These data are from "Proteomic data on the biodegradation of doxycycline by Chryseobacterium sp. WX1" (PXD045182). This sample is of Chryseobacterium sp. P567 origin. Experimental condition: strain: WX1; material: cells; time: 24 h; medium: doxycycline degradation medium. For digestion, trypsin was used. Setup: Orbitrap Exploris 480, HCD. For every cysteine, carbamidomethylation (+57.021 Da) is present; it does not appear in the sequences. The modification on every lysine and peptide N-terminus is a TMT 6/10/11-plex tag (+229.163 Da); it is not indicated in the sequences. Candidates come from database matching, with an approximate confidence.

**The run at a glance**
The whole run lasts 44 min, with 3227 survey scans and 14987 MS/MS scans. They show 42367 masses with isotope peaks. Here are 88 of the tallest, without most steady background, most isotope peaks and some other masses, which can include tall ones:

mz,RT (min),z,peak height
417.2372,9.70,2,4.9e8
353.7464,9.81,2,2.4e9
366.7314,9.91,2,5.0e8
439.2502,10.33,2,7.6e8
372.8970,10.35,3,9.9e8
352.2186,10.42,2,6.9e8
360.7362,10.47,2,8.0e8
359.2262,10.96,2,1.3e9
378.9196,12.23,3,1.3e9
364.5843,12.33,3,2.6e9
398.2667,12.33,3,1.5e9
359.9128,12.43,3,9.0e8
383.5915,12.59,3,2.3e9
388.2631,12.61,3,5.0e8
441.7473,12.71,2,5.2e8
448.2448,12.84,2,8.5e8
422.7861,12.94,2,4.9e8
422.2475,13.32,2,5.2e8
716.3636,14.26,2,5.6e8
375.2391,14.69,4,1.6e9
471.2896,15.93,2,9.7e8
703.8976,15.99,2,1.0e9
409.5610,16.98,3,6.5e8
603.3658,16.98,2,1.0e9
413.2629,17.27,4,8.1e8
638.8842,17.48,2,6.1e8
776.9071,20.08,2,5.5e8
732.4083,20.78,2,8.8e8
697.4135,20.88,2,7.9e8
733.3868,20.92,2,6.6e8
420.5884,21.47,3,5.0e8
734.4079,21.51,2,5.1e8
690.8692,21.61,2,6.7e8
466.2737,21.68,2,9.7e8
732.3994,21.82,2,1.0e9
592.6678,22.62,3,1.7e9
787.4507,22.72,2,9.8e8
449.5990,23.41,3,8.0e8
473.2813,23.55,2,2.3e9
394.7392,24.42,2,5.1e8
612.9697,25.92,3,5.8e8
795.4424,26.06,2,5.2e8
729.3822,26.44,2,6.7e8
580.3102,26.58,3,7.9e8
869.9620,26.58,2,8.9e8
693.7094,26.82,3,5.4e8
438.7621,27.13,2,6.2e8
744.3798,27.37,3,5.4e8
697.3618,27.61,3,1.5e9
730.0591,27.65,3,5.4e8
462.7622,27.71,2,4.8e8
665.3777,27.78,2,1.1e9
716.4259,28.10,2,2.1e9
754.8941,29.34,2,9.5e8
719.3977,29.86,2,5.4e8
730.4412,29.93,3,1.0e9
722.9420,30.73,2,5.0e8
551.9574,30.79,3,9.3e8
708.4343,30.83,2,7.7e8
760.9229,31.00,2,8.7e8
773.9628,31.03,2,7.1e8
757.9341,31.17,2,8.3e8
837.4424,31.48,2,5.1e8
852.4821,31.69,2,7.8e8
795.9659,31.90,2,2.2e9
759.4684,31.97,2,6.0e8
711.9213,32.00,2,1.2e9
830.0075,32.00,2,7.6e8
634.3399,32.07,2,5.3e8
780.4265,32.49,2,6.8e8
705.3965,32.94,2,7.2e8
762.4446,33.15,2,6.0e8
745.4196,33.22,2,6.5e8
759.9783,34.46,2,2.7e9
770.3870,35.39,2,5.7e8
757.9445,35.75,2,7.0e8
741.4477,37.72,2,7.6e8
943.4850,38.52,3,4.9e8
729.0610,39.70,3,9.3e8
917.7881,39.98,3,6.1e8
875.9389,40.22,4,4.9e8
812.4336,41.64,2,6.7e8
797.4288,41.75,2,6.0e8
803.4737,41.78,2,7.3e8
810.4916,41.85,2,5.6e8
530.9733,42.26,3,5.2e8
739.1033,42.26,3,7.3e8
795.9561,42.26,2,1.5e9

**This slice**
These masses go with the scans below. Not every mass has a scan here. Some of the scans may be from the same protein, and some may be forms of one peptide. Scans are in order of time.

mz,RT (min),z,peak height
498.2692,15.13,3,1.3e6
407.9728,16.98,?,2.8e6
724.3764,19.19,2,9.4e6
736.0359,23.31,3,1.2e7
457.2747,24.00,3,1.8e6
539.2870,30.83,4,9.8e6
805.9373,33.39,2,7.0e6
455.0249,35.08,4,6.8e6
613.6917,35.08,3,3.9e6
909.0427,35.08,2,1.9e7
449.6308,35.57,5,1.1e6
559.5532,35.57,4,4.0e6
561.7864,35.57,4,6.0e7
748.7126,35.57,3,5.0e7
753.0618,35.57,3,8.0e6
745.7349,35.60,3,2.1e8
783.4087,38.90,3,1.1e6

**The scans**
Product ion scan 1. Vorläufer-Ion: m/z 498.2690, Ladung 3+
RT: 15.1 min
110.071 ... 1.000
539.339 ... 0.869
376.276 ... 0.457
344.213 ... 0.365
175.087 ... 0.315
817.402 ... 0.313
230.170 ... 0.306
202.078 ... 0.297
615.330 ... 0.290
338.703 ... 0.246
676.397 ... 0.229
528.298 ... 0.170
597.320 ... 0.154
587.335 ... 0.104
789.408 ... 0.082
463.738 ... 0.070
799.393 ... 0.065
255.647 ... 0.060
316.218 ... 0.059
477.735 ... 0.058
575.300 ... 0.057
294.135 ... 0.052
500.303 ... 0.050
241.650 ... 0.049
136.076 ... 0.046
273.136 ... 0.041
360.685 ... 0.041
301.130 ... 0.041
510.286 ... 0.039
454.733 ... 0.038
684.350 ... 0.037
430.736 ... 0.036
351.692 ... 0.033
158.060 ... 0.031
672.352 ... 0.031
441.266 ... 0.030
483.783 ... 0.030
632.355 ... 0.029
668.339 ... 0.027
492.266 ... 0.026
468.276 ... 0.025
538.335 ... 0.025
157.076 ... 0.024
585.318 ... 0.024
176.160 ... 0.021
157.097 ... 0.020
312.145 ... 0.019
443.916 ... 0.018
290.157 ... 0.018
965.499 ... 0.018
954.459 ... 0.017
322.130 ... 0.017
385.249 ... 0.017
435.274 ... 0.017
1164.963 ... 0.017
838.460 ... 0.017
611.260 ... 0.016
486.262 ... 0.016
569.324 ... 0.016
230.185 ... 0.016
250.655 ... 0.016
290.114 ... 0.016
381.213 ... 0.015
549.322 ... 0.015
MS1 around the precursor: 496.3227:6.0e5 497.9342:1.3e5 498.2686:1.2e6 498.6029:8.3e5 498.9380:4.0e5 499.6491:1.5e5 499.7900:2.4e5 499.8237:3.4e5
Peak assignments: 110.071 -> imm(H), 136.076 -> imm(Y), 230.170 -> intact tag, 273.136 -> int. HY-CO, 290.114 -> int. SW(ox), 301.130 -> int. HY, 316.218 -> a1, 338.703 -> y3(2+), 344.213 -> b1, 376.276 -> y1, 441.266 -> b2, 477.735 -> b6(2+), 492.266 -> p-H2O(3+), 500.303 -> a3, 510.286 -> b3-H2O, 528.298 -> b3, 539.339 -> y2, 575.300 -> y7(2+), 587.335 -> a4, 597.320 -> b4-H2O, 611.260 -> int. PSSW(ox)H, 615.330 -> b4, 676.397 -> y3, 789.408 -> a5, 799.393 -> b5-H2O, 817.402 -> b5, 954.459 -> b6, 965.499 -> y5
Best hit: NPSSW(ox)HYK [0.90]

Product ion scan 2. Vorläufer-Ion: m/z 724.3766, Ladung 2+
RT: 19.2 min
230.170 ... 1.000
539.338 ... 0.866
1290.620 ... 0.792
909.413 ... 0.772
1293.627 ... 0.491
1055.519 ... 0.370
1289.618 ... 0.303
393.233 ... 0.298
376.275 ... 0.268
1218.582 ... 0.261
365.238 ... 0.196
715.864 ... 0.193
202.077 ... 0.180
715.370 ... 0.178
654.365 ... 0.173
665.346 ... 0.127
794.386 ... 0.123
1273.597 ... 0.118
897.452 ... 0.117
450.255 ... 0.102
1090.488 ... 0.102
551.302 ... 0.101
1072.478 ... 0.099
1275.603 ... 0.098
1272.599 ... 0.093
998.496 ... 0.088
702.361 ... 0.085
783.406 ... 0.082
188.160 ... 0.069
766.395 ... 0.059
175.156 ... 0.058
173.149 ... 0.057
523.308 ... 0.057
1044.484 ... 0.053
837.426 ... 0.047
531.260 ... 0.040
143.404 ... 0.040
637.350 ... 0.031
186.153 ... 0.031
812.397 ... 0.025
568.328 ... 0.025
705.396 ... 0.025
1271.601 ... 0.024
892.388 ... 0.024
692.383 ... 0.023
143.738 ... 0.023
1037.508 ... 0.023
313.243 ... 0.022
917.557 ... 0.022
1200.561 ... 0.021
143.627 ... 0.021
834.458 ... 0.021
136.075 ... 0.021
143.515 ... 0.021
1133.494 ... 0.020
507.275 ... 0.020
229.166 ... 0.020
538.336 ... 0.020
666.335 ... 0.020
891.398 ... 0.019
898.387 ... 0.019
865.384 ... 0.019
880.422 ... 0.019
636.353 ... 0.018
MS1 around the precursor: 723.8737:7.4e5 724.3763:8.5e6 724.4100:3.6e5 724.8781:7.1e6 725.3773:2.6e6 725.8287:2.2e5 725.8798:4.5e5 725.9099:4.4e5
Peak assignments: 136.075 -> imm(Y), 230.170 -> intact tag, 365.238 -> a1, 376.275 -> y1, 393.233 -> b1, 450.255 -> b2, 523.308 -> a3, 539.338 -> y2, 551.302 -> b3, 636.353 -> y3-H2O, 637.350 -> a4, 654.365 -> y3, 665.346 -> b4, 715.370 -> p-H2O(2+), 715.864 -> p-NH3(2+), 766.395 -> a5, 783.406 -> y4, 794.386 -> b5, 880.422 -> y5-NH3, 891.398 -> b6-H2O, 892.388 -> b6-NH3, 897.452 -> y5, 909.413 -> b6, 998.496 -> y6, 1037.508 -> y7-H2O, 1044.484 -> a7, 1055.519 -> y7, 1072.478 -> b7
Best hit: YGTNEDYK [0.99]

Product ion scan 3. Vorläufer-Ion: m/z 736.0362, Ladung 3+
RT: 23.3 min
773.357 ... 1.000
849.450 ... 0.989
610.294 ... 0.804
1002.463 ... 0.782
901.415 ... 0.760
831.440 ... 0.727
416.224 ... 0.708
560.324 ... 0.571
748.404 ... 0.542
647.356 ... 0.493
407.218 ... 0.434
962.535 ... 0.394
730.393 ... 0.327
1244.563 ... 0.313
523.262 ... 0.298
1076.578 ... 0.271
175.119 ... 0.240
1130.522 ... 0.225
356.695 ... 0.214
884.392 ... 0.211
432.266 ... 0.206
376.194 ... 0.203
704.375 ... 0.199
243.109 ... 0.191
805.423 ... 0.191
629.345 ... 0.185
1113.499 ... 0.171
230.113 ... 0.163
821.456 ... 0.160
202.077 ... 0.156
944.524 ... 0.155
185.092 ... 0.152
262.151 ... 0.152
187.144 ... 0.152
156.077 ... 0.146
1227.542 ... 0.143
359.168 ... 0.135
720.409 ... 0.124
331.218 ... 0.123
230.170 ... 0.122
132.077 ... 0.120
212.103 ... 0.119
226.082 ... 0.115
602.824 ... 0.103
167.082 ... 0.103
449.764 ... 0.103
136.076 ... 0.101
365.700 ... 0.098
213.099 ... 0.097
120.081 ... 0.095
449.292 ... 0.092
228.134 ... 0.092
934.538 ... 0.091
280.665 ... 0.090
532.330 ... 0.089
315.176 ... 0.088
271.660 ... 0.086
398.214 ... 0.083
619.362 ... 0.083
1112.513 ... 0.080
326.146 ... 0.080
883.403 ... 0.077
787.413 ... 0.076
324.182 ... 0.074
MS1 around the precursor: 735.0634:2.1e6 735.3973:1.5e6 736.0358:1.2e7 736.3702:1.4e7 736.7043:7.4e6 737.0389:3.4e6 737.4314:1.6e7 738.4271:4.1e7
Peak assignments: 120.081 -> imm(F), 136.076 -> imm(Y), 175.119 -> y1, 212.103 -> int. TQ-H2O, 228.134 -> int. LN, 230.113 -> int. TQ, 230.170 -> intact tag, 243.109 -> int. NQ, 262.151 -> y2, 331.218 -> b1, 359.168 -> y3-NH3, 376.194 -> y3, 432.266 -> b2, 523.262 -> y4, 532.330 -> a3, 560.324 -> b3, 610.294 -> y5, 619.362 -> a4, 629.345 -> b4-H2O, 647.356 -> b4, 720.409 -> a5, 730.393 -> b5-H2O, 748.404 -> b5, 773.357 -> y6, 821.456 -> a6, 831.440 -> b6-H2O, 849.450 -> b6, 883.403 -> y7-H2O, 884.392 -> y7-NH3, 901.415 -> y7, 934.538 -> a7, 944.524 -> b7-H2O, 962.535 -> b7, 1002.463 -> y8, 1076.578 -> b8, 1112.513 -> y9-H2O, 1113.499 -> y9-NH3, 1130.522 -> y9, 1227.542 -> y10-NH3, 1244.563 -> y10
Best hit: TTQSTTLNQTQYSFNSR [0.99]

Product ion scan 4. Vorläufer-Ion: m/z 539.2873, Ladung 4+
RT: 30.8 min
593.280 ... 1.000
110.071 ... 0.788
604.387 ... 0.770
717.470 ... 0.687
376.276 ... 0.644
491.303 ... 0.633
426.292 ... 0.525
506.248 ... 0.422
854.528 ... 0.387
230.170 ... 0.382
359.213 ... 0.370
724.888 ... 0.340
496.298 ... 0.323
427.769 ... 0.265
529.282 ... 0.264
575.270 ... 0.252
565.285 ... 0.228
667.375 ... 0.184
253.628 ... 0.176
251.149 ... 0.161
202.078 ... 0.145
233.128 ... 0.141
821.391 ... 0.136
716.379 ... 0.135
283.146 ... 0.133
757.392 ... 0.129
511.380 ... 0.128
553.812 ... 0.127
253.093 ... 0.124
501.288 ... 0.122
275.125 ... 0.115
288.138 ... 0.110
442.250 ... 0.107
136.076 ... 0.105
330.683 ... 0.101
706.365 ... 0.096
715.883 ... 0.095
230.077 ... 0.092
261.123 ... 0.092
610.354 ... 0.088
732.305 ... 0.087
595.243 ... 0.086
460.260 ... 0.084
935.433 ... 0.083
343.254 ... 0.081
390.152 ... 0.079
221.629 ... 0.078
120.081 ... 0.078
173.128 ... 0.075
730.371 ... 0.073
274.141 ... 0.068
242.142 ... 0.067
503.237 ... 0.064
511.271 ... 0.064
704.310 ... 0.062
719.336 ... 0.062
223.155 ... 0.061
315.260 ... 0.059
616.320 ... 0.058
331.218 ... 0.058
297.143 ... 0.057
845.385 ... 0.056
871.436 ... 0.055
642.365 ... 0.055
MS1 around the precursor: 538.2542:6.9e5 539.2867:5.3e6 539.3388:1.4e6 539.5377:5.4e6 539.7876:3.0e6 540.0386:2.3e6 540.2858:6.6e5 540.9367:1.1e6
Peak assignments: 110.071 -> imm(H), 223.155 -> int. HL-CO, 230.077 -> int. DN, 230.170 -> intact tag, 251.149 -> int. HL, 253.093 -> int. DH, 275.125 -> int. HH, 331.218 -> a1, 359.213 -> b1, 376.276 -> y1, 390.152 -> int. DHH, 427.769 -> y5(2+), 442.250 -> b2-CH4SO, 491.303 -> y2, 496.298 -> y6(2+), 503.237 -> int. LDHH, 506.248 -> b2, 529.282 -> b3-CH4SO, 553.812 -> y7(2+), 565.285 -> a3, 575.270 -> b3-H2O, 593.280 -> b3, 604.387 -> y3, 610.354 -> y8(2+), 642.365 -> b4-CH4SO, 667.375 -> y9(2+), 706.365 -> b4, 715.883 -> y10-H2O(2+), 716.379 -> y10-NH3(2+), 717.470 -> y4, 719.336 -> b10(2+), 724.888 -> y10(2+), 757.392 -> b5-CH4SO, 821.391 -> b5, 854.528 -> y5, 871.436 -> b6-CH4SO, 935.433 -> b6
Best hit: EM(ox)SLDNLDHHLLDK [0.99]

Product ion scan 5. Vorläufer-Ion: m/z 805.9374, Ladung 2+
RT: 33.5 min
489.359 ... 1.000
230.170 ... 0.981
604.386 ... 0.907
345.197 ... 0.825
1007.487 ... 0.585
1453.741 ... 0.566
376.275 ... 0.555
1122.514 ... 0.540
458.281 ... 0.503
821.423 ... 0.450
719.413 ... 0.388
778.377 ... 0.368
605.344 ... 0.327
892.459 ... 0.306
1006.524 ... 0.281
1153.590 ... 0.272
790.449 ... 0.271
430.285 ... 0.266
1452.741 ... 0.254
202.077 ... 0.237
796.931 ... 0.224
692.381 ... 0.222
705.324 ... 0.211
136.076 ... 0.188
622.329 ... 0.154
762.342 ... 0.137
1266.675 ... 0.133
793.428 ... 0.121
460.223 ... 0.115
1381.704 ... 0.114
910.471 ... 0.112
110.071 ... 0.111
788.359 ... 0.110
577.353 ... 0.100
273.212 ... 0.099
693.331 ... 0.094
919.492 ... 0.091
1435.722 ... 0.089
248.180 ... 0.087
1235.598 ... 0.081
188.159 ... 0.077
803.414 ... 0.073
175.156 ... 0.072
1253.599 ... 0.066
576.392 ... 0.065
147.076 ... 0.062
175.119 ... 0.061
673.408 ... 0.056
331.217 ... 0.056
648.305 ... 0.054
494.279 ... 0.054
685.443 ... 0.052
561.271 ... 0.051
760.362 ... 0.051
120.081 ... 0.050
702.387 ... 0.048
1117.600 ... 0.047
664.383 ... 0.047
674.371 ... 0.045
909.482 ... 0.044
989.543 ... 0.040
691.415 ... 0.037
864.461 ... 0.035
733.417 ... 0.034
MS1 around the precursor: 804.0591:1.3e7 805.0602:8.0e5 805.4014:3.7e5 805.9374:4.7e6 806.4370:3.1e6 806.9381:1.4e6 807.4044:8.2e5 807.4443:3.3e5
Peak assignments: 120.081 -> imm(F), 230.170 -> intact tag, 345.197 -> b1, 376.275 -> y1, 430.285 -> a2, 458.281 -> b2, 489.359 -> y2, 577.353 -> a3, 604.386 -> y3, 605.344 -> b3, 664.383 -> a4, 674.371 -> b4-H2O, 692.381 -> b4, 702.387 -> y4-NH3, 719.413 -> y4, 790.449 -> y5, 793.428 -> a5, 796.931 -> p-H2O(2+), 803.414 -> b5-H2O, 821.423 -> b5, 864.461 -> a6, 892.459 -> b6, 919.492 -> y6, 1006.524 -> y7, 1007.487 -> b7, 1122.514 -> b8, 1153.590 -> y8, 1235.598 -> b9, 1266.675 -> y9
Best hit: DIFSEAN(deam)DLK [0.99]

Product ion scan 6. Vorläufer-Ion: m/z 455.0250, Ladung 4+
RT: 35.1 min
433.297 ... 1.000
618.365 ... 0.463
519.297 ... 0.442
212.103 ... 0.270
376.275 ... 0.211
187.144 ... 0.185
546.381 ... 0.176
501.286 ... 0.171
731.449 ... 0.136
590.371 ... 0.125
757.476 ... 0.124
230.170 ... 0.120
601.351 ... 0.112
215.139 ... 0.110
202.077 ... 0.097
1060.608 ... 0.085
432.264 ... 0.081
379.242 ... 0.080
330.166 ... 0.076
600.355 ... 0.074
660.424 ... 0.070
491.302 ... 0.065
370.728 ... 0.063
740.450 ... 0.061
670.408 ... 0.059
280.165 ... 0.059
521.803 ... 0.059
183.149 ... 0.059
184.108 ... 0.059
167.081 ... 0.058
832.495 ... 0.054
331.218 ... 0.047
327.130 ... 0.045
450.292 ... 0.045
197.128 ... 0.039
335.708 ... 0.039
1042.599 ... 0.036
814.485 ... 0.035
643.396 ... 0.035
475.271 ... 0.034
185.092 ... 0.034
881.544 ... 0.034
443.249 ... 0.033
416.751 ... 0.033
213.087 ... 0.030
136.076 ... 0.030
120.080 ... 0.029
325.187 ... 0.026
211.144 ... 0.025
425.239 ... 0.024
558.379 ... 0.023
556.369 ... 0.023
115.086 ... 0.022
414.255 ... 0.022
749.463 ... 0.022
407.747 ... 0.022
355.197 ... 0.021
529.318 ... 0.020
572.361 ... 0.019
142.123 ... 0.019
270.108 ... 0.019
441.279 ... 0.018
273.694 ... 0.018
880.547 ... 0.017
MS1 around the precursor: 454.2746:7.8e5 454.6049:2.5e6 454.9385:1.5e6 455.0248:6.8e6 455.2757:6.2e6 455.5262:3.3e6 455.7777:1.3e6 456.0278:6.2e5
Peak assignments: 184.108 -> int. PN-CO, 185.092 -> int. DP-CO, 187.144 -> int. IT-CO, 197.128 -> int. IT-H2O, 212.103 -> int. PN, 213.087 -> int. DP, 215.139 -> int. IT, 230.170 -> intact tag, 273.694 -> y3(2+), 325.187 -> int. PNI, 327.130 -> int. DPN, 330.166 -> int. TLD, 331.218 -> b1, 370.728 -> y5-NH3(2+), 376.275 -> y1, 379.242 -> y5(2+), 414.255 -> b2-H2O, 432.264 -> b2, 433.297 -> y2, 443.249 -> int. ITLD, 491.302 -> a3, 501.286 -> b3-H2O, 519.297 -> b3, 546.381 -> y3, 590.371 -> a4, 618.365 -> b4, 643.396 -> y4-NH3, 660.424 -> y4, 731.449 -> b5, 740.450 -> y5-NH3, 757.476 -> y5, 814.485 -> b6-H2O, 832.495 -> b6, 1042.599 -> b8-H2O, 1060.608 -> b8
Best hit: TTSVITLDPNIGK [0.99]

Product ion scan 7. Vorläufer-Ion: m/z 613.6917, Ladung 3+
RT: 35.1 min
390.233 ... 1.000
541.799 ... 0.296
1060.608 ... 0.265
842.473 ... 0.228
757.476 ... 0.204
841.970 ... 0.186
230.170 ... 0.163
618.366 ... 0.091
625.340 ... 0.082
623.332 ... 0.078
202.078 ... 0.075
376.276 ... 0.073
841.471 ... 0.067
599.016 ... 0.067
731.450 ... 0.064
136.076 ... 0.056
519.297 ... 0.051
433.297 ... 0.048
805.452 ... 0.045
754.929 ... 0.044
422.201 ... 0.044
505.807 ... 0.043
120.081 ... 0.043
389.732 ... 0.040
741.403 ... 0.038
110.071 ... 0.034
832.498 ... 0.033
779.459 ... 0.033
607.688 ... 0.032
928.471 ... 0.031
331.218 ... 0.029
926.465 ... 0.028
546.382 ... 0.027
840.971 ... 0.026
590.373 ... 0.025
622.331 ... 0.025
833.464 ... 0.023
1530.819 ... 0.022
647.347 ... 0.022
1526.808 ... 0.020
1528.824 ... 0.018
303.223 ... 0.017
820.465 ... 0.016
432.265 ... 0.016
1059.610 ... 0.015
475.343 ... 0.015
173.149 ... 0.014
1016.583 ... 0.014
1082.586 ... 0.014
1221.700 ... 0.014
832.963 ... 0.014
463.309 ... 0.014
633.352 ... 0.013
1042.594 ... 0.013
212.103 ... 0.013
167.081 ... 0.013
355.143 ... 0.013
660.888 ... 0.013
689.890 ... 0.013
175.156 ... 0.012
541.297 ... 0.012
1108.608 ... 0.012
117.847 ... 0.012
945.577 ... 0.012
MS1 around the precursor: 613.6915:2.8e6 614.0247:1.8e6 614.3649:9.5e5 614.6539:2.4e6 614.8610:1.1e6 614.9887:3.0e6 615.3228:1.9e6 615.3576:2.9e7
Compared with scan 6, the neutral mass is about 21.98 Da heavier. The peaks in common include scan 6's b3, b4, b5, b6, y1, y2, y3 and y5. Moved by the same mass: that scan's b8 to 1082.586.
Peak assignments: 230.170 -> intact tag, 303.223 -> a1, 331.218 -> b1, 376.276 -> y1, 432.265 -> b2, 433.297 -> y2, 519.297 -> b3, 546.382 -> y3, 590.373 -> a4, 607.688 -> p-H2O(3+), 618.366 -> b4, 660.888 -> y10(2+), 731.450 -> b5, 754.929 -> y12(2+), 757.476 -> y5, 832.498 -> b6, 945.577 -> b7, 1082.586 -> b8, 1108.608 -> y8, 1221.700 -> y9
Best hit: TTSVITLDPNIGK + a sodium ion in place of a proton (+21.982 Da) (site open) [0.90]

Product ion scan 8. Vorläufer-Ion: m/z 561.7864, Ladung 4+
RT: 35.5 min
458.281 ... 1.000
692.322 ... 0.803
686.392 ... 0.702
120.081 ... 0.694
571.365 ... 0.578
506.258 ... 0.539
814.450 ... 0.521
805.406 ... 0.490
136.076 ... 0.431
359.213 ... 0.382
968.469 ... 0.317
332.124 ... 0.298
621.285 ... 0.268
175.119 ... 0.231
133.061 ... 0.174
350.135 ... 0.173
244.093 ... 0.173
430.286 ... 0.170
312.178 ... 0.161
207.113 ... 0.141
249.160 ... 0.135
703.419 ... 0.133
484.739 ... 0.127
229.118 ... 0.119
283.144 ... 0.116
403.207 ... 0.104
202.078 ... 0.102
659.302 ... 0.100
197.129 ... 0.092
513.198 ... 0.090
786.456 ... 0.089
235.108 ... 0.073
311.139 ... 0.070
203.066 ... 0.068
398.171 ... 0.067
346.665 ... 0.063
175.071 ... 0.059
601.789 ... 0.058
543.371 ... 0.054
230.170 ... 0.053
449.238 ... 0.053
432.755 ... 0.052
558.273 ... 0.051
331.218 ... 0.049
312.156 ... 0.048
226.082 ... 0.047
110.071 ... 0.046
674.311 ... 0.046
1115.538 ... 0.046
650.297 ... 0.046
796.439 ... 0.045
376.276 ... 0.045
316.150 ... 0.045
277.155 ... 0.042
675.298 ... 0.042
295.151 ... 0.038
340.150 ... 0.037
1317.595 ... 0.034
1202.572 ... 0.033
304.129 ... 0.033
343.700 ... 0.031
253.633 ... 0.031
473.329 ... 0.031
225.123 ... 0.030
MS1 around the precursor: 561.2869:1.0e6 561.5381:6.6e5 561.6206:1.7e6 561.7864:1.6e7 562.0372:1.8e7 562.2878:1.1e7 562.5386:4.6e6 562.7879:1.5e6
Peak assignments: 110.071 -> imm(H), 120.081 -> imm(F), 136.076 -> imm(Y), 175.071 -> int. DS-CO, 175.119 -> y1, 203.066 -> int. DS, 207.113 -> int. SF-CO, 225.123 -> y3(2+), 229.118 -> int. ID, 230.170 -> intact tag, 235.108 -> int. SF, 244.093 -> int. DQ, 249.160 -> int. YI-CO, 253.633 -> y4(2+), 277.155 -> int. YI, 283.144 -> int. FY-CO, 295.151 -> y2-NH3, 311.139 -> int. FY, 312.178 -> y2, 316.150 -> int. IDS, 331.218 -> a1, 332.124 -> int. DSF-H2O, 346.665 -> y6(2+), 350.135 -> int. DSF, 359.213 -> b1, 398.171 -> int. SFY, 403.207 -> y7(2+), 430.286 -> a2, 449.238 -> y3, 458.281 -> b2, 484.739 -> y8(2+), 506.258 -> y4, 513.198 -> int. DSFY, 543.371 -> a3, 558.273 -> y9(2+), 571.365 -> b3, 601.789 -> y10(2+), 621.285 -> y5, 650.297 -> y11-H2O(2+), 659.302 -> y11(2+), 674.311 -> y6-H2O, 675.298 -> y6-NH3, 686.392 -> b4, 692.322 -> y6, 786.456 -> a5, 796.439 -> b5-H2O, 805.406 -> y7, 814.450 -> b5, 968.469 -> y8, 1115.538 -> y9, 1202.572 -> y10, 1317.595 -> y11
Best hit: EVIDQIDSFYIADGHHR [0.99]

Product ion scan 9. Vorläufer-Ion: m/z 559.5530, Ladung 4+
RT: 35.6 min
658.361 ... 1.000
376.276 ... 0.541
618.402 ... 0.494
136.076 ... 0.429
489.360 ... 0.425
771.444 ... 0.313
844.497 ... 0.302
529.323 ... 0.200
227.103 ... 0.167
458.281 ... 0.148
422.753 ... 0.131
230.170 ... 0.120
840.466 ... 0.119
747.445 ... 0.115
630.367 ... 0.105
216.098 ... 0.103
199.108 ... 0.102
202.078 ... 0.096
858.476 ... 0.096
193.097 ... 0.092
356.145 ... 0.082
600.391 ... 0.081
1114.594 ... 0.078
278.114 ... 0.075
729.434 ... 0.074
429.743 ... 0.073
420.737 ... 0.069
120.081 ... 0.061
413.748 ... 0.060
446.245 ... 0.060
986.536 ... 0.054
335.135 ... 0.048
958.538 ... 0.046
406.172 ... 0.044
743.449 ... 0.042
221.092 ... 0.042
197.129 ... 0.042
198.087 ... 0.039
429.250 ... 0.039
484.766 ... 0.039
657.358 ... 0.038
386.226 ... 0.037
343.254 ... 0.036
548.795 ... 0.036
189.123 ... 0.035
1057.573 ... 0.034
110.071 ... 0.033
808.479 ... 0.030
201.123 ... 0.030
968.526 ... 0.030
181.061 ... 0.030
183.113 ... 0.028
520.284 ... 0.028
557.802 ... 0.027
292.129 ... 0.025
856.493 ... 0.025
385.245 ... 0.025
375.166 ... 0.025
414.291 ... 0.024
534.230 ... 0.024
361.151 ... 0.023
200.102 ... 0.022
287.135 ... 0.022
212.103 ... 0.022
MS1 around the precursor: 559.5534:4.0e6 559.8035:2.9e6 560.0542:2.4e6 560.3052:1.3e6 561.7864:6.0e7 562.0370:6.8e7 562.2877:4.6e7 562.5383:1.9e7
Peak assignments: 136.076 -> imm(Y), 183.113 -> int. LS-H2O, 193.097 -> int. GY-CO, 198.087 -> int. SQ-H2O, 199.108 -> int. PE-CO, 200.102 -> int. QA, 201.123 -> int. LS, 212.103 -> int. NP, 216.098 -> int. SQ, 221.092 -> int. GY, 227.103 -> int. PE, 230.170 -> intact tag, 278.114 -> int. YN, 287.135 -> int. SQA, 292.129 -> int. AGY, 335.135 -> int. GYN, 343.254 -> b1, 356.145 -> int. PEE, 375.166 -> int. YNP, 376.276 -> y1, 406.172 -> int. AGYN, 413.748 -> y5-H2O(2+), 422.753 -> y5(2+), 458.281 -> b2, 489.360 -> y2, 529.323 -> b3, 600.391 -> y3-H2O, 618.402 -> y3, 630.367 -> a4, 658.361 -> b4, 729.434 -> y4-H2O, 743.449 -> a5, 747.445 -> y4, 771.444 -> b5, 840.466 -> b6-H2O, 844.497 -> y5, 858.476 -> b6, 958.538 -> y6, 968.526 -> b7-H2O, 986.536 -> b7, 1057.573 -> b8, 1114.594 -> b9
Best hit: LDAELSQAGYNPEELK [0.99]

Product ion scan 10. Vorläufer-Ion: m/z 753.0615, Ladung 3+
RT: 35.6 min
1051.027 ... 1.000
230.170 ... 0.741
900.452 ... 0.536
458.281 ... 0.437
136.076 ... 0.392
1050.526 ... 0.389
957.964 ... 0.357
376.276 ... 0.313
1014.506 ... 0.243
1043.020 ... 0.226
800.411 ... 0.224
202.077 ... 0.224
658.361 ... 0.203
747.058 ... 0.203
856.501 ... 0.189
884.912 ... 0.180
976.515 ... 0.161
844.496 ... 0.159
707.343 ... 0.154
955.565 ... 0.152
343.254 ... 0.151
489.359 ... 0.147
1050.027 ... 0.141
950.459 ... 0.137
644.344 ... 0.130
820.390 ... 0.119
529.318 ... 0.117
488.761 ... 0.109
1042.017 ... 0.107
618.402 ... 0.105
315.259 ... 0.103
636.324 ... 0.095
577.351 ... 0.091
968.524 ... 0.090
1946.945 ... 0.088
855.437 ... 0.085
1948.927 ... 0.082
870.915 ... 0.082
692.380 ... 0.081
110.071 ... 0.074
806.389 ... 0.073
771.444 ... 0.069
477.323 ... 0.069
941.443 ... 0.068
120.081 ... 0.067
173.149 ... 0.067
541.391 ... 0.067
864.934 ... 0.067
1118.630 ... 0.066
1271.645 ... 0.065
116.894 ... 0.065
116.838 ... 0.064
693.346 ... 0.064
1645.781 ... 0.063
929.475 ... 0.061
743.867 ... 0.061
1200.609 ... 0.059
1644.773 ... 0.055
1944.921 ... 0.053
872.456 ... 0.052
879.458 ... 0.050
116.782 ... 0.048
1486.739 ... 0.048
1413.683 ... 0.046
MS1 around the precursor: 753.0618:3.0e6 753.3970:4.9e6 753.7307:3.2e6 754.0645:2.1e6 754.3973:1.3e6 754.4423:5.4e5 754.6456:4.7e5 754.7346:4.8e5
Peak assignments: -
Best hit: no confident match

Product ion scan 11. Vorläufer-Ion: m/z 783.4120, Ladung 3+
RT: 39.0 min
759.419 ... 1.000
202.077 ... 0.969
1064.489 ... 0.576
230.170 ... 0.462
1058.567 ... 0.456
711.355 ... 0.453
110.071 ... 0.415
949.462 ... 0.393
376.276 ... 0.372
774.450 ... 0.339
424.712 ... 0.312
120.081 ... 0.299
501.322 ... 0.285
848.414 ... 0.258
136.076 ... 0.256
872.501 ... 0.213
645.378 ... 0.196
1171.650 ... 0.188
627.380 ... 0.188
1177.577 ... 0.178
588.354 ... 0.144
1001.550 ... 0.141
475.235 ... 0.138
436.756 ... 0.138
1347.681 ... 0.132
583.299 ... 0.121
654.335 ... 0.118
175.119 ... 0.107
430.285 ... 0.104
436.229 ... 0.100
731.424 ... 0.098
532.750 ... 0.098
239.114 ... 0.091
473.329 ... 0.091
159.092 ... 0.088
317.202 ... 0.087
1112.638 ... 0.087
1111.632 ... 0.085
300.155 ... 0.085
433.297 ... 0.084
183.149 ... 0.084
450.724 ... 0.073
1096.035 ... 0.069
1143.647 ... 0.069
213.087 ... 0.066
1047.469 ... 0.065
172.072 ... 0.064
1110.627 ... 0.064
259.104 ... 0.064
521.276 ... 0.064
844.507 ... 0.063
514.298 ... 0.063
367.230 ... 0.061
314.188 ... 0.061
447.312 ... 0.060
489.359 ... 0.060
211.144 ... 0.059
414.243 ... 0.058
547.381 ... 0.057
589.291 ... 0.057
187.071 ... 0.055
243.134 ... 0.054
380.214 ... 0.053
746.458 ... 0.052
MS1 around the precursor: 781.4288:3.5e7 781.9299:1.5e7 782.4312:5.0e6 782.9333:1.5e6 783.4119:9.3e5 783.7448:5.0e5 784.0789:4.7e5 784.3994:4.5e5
Peak assignments: 110.071 -> imm(H), 120.081 -> imm(F), 172.072 -> int. GN, 175.119 -> y1, 187.071 -> int. EG, 230.170 -> intact tag, 239.114 -> int. TH, 243.134 -> int. IE, 259.104 -> int. SGN, 300.155 -> int. IEG, 317.202 -> b1, 424.712 -> y8(2+), 430.285 -> b2, 436.229 -> y4, 473.329 -> a3, 475.235 -> y9(2+), 501.322 -> b3, 532.750 -> y10(2+), 583.299 -> y5, 588.354 -> b4, 589.291 -> y11(2+), 645.378 -> b5, 654.335 -> y6, 711.355 -> y7, 731.424 -> a6, 759.419 -> b6, 844.507 -> a7, 848.414 -> y8, 872.501 -> b7, 949.462 -> y9, 1001.550 -> b8, 1047.469 -> y10-NH3, 1058.567 -> b9, 1064.489 -> y10, 1171.650 -> b10, 1177.577 -> y11, 1347.681 -> y13
Best hit: SLASGNIEGLIN(deam)THGAFGFGR [0.99]

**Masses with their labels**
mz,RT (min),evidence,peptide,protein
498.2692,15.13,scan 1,NPSSW(ox)HYK,ccoN
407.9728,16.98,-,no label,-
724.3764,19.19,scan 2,YGTNEDYK,Alpha-amlyase (A0A411DLZ1)
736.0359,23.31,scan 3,TTQSTTLNQTQYSFNSR,OsmC family peroxiredoxin (A0A411DRE4)
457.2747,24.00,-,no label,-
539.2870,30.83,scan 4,EM(ox)SLDNLDHHLLDK,DUF1015 domain-containing protein (A0A411DT80)
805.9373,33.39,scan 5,DIFSEAN(deam)DLK,ccoN
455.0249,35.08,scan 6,TTSVITLDPNIGK,OsmC family peroxiredoxin (A0A411DRE4)
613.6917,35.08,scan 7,TTSVITLDPNIGK + a sodium ion in place of a proton (+21.982 Da) (site open),OsmC family peroxiredoxin (A0A411DRE4)
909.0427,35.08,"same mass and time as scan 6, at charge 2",TTSVITLDPNIGK,OsmC family peroxiredoxin (A0A411DRE4)
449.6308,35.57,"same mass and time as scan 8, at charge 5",EVIDQIDSFYIADGHHR,DUF1015 domain-containing protein (A0A411DT80)
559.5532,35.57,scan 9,LDAELSQAGYNPEELK,OsmC family peroxiredoxin (A0A411DRE4)
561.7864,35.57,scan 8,EVIDQIDSFYIADGHHR,DUF1015 domain-containing protein (A0A411DT80)
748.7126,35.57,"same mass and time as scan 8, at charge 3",EVIDQIDSFYIADGHHR,DUF1015 domain-containing protein (A0A411DT80)
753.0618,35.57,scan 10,no label,-
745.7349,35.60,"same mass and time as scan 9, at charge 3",LDAELSQAGYNPEELK,OsmC family peroxiredoxin (A0A411DRE4)
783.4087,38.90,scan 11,SLASGNIEGLIN(deam)THGAFGFGR,ccoN

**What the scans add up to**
- Scans 1, 5 and 11: 3 peptides of cytochrome-c oxidase (ccoN, A0A411DP13, Chryseobacterium indologenes). These scans cover residues 57-77, 629-636 and 703-712 of its 753 residues.
- Scans 3, 6, 7 and 9: 3 peptides of OsmC family peroxiredoxin (EU348_17860, A0A411DRE4, Chryseobacterium indologenes). These scans cover residues 21-37 and 62-90 of its 139 residues.
- Scans 4 and 8: 2 peptides of DUF1015 domain-containing protein (EU348_21265, A0A411DT80, Chryseobacterium indologenes). These scans cover residues 193-209 and 313-326 of its 414 residues.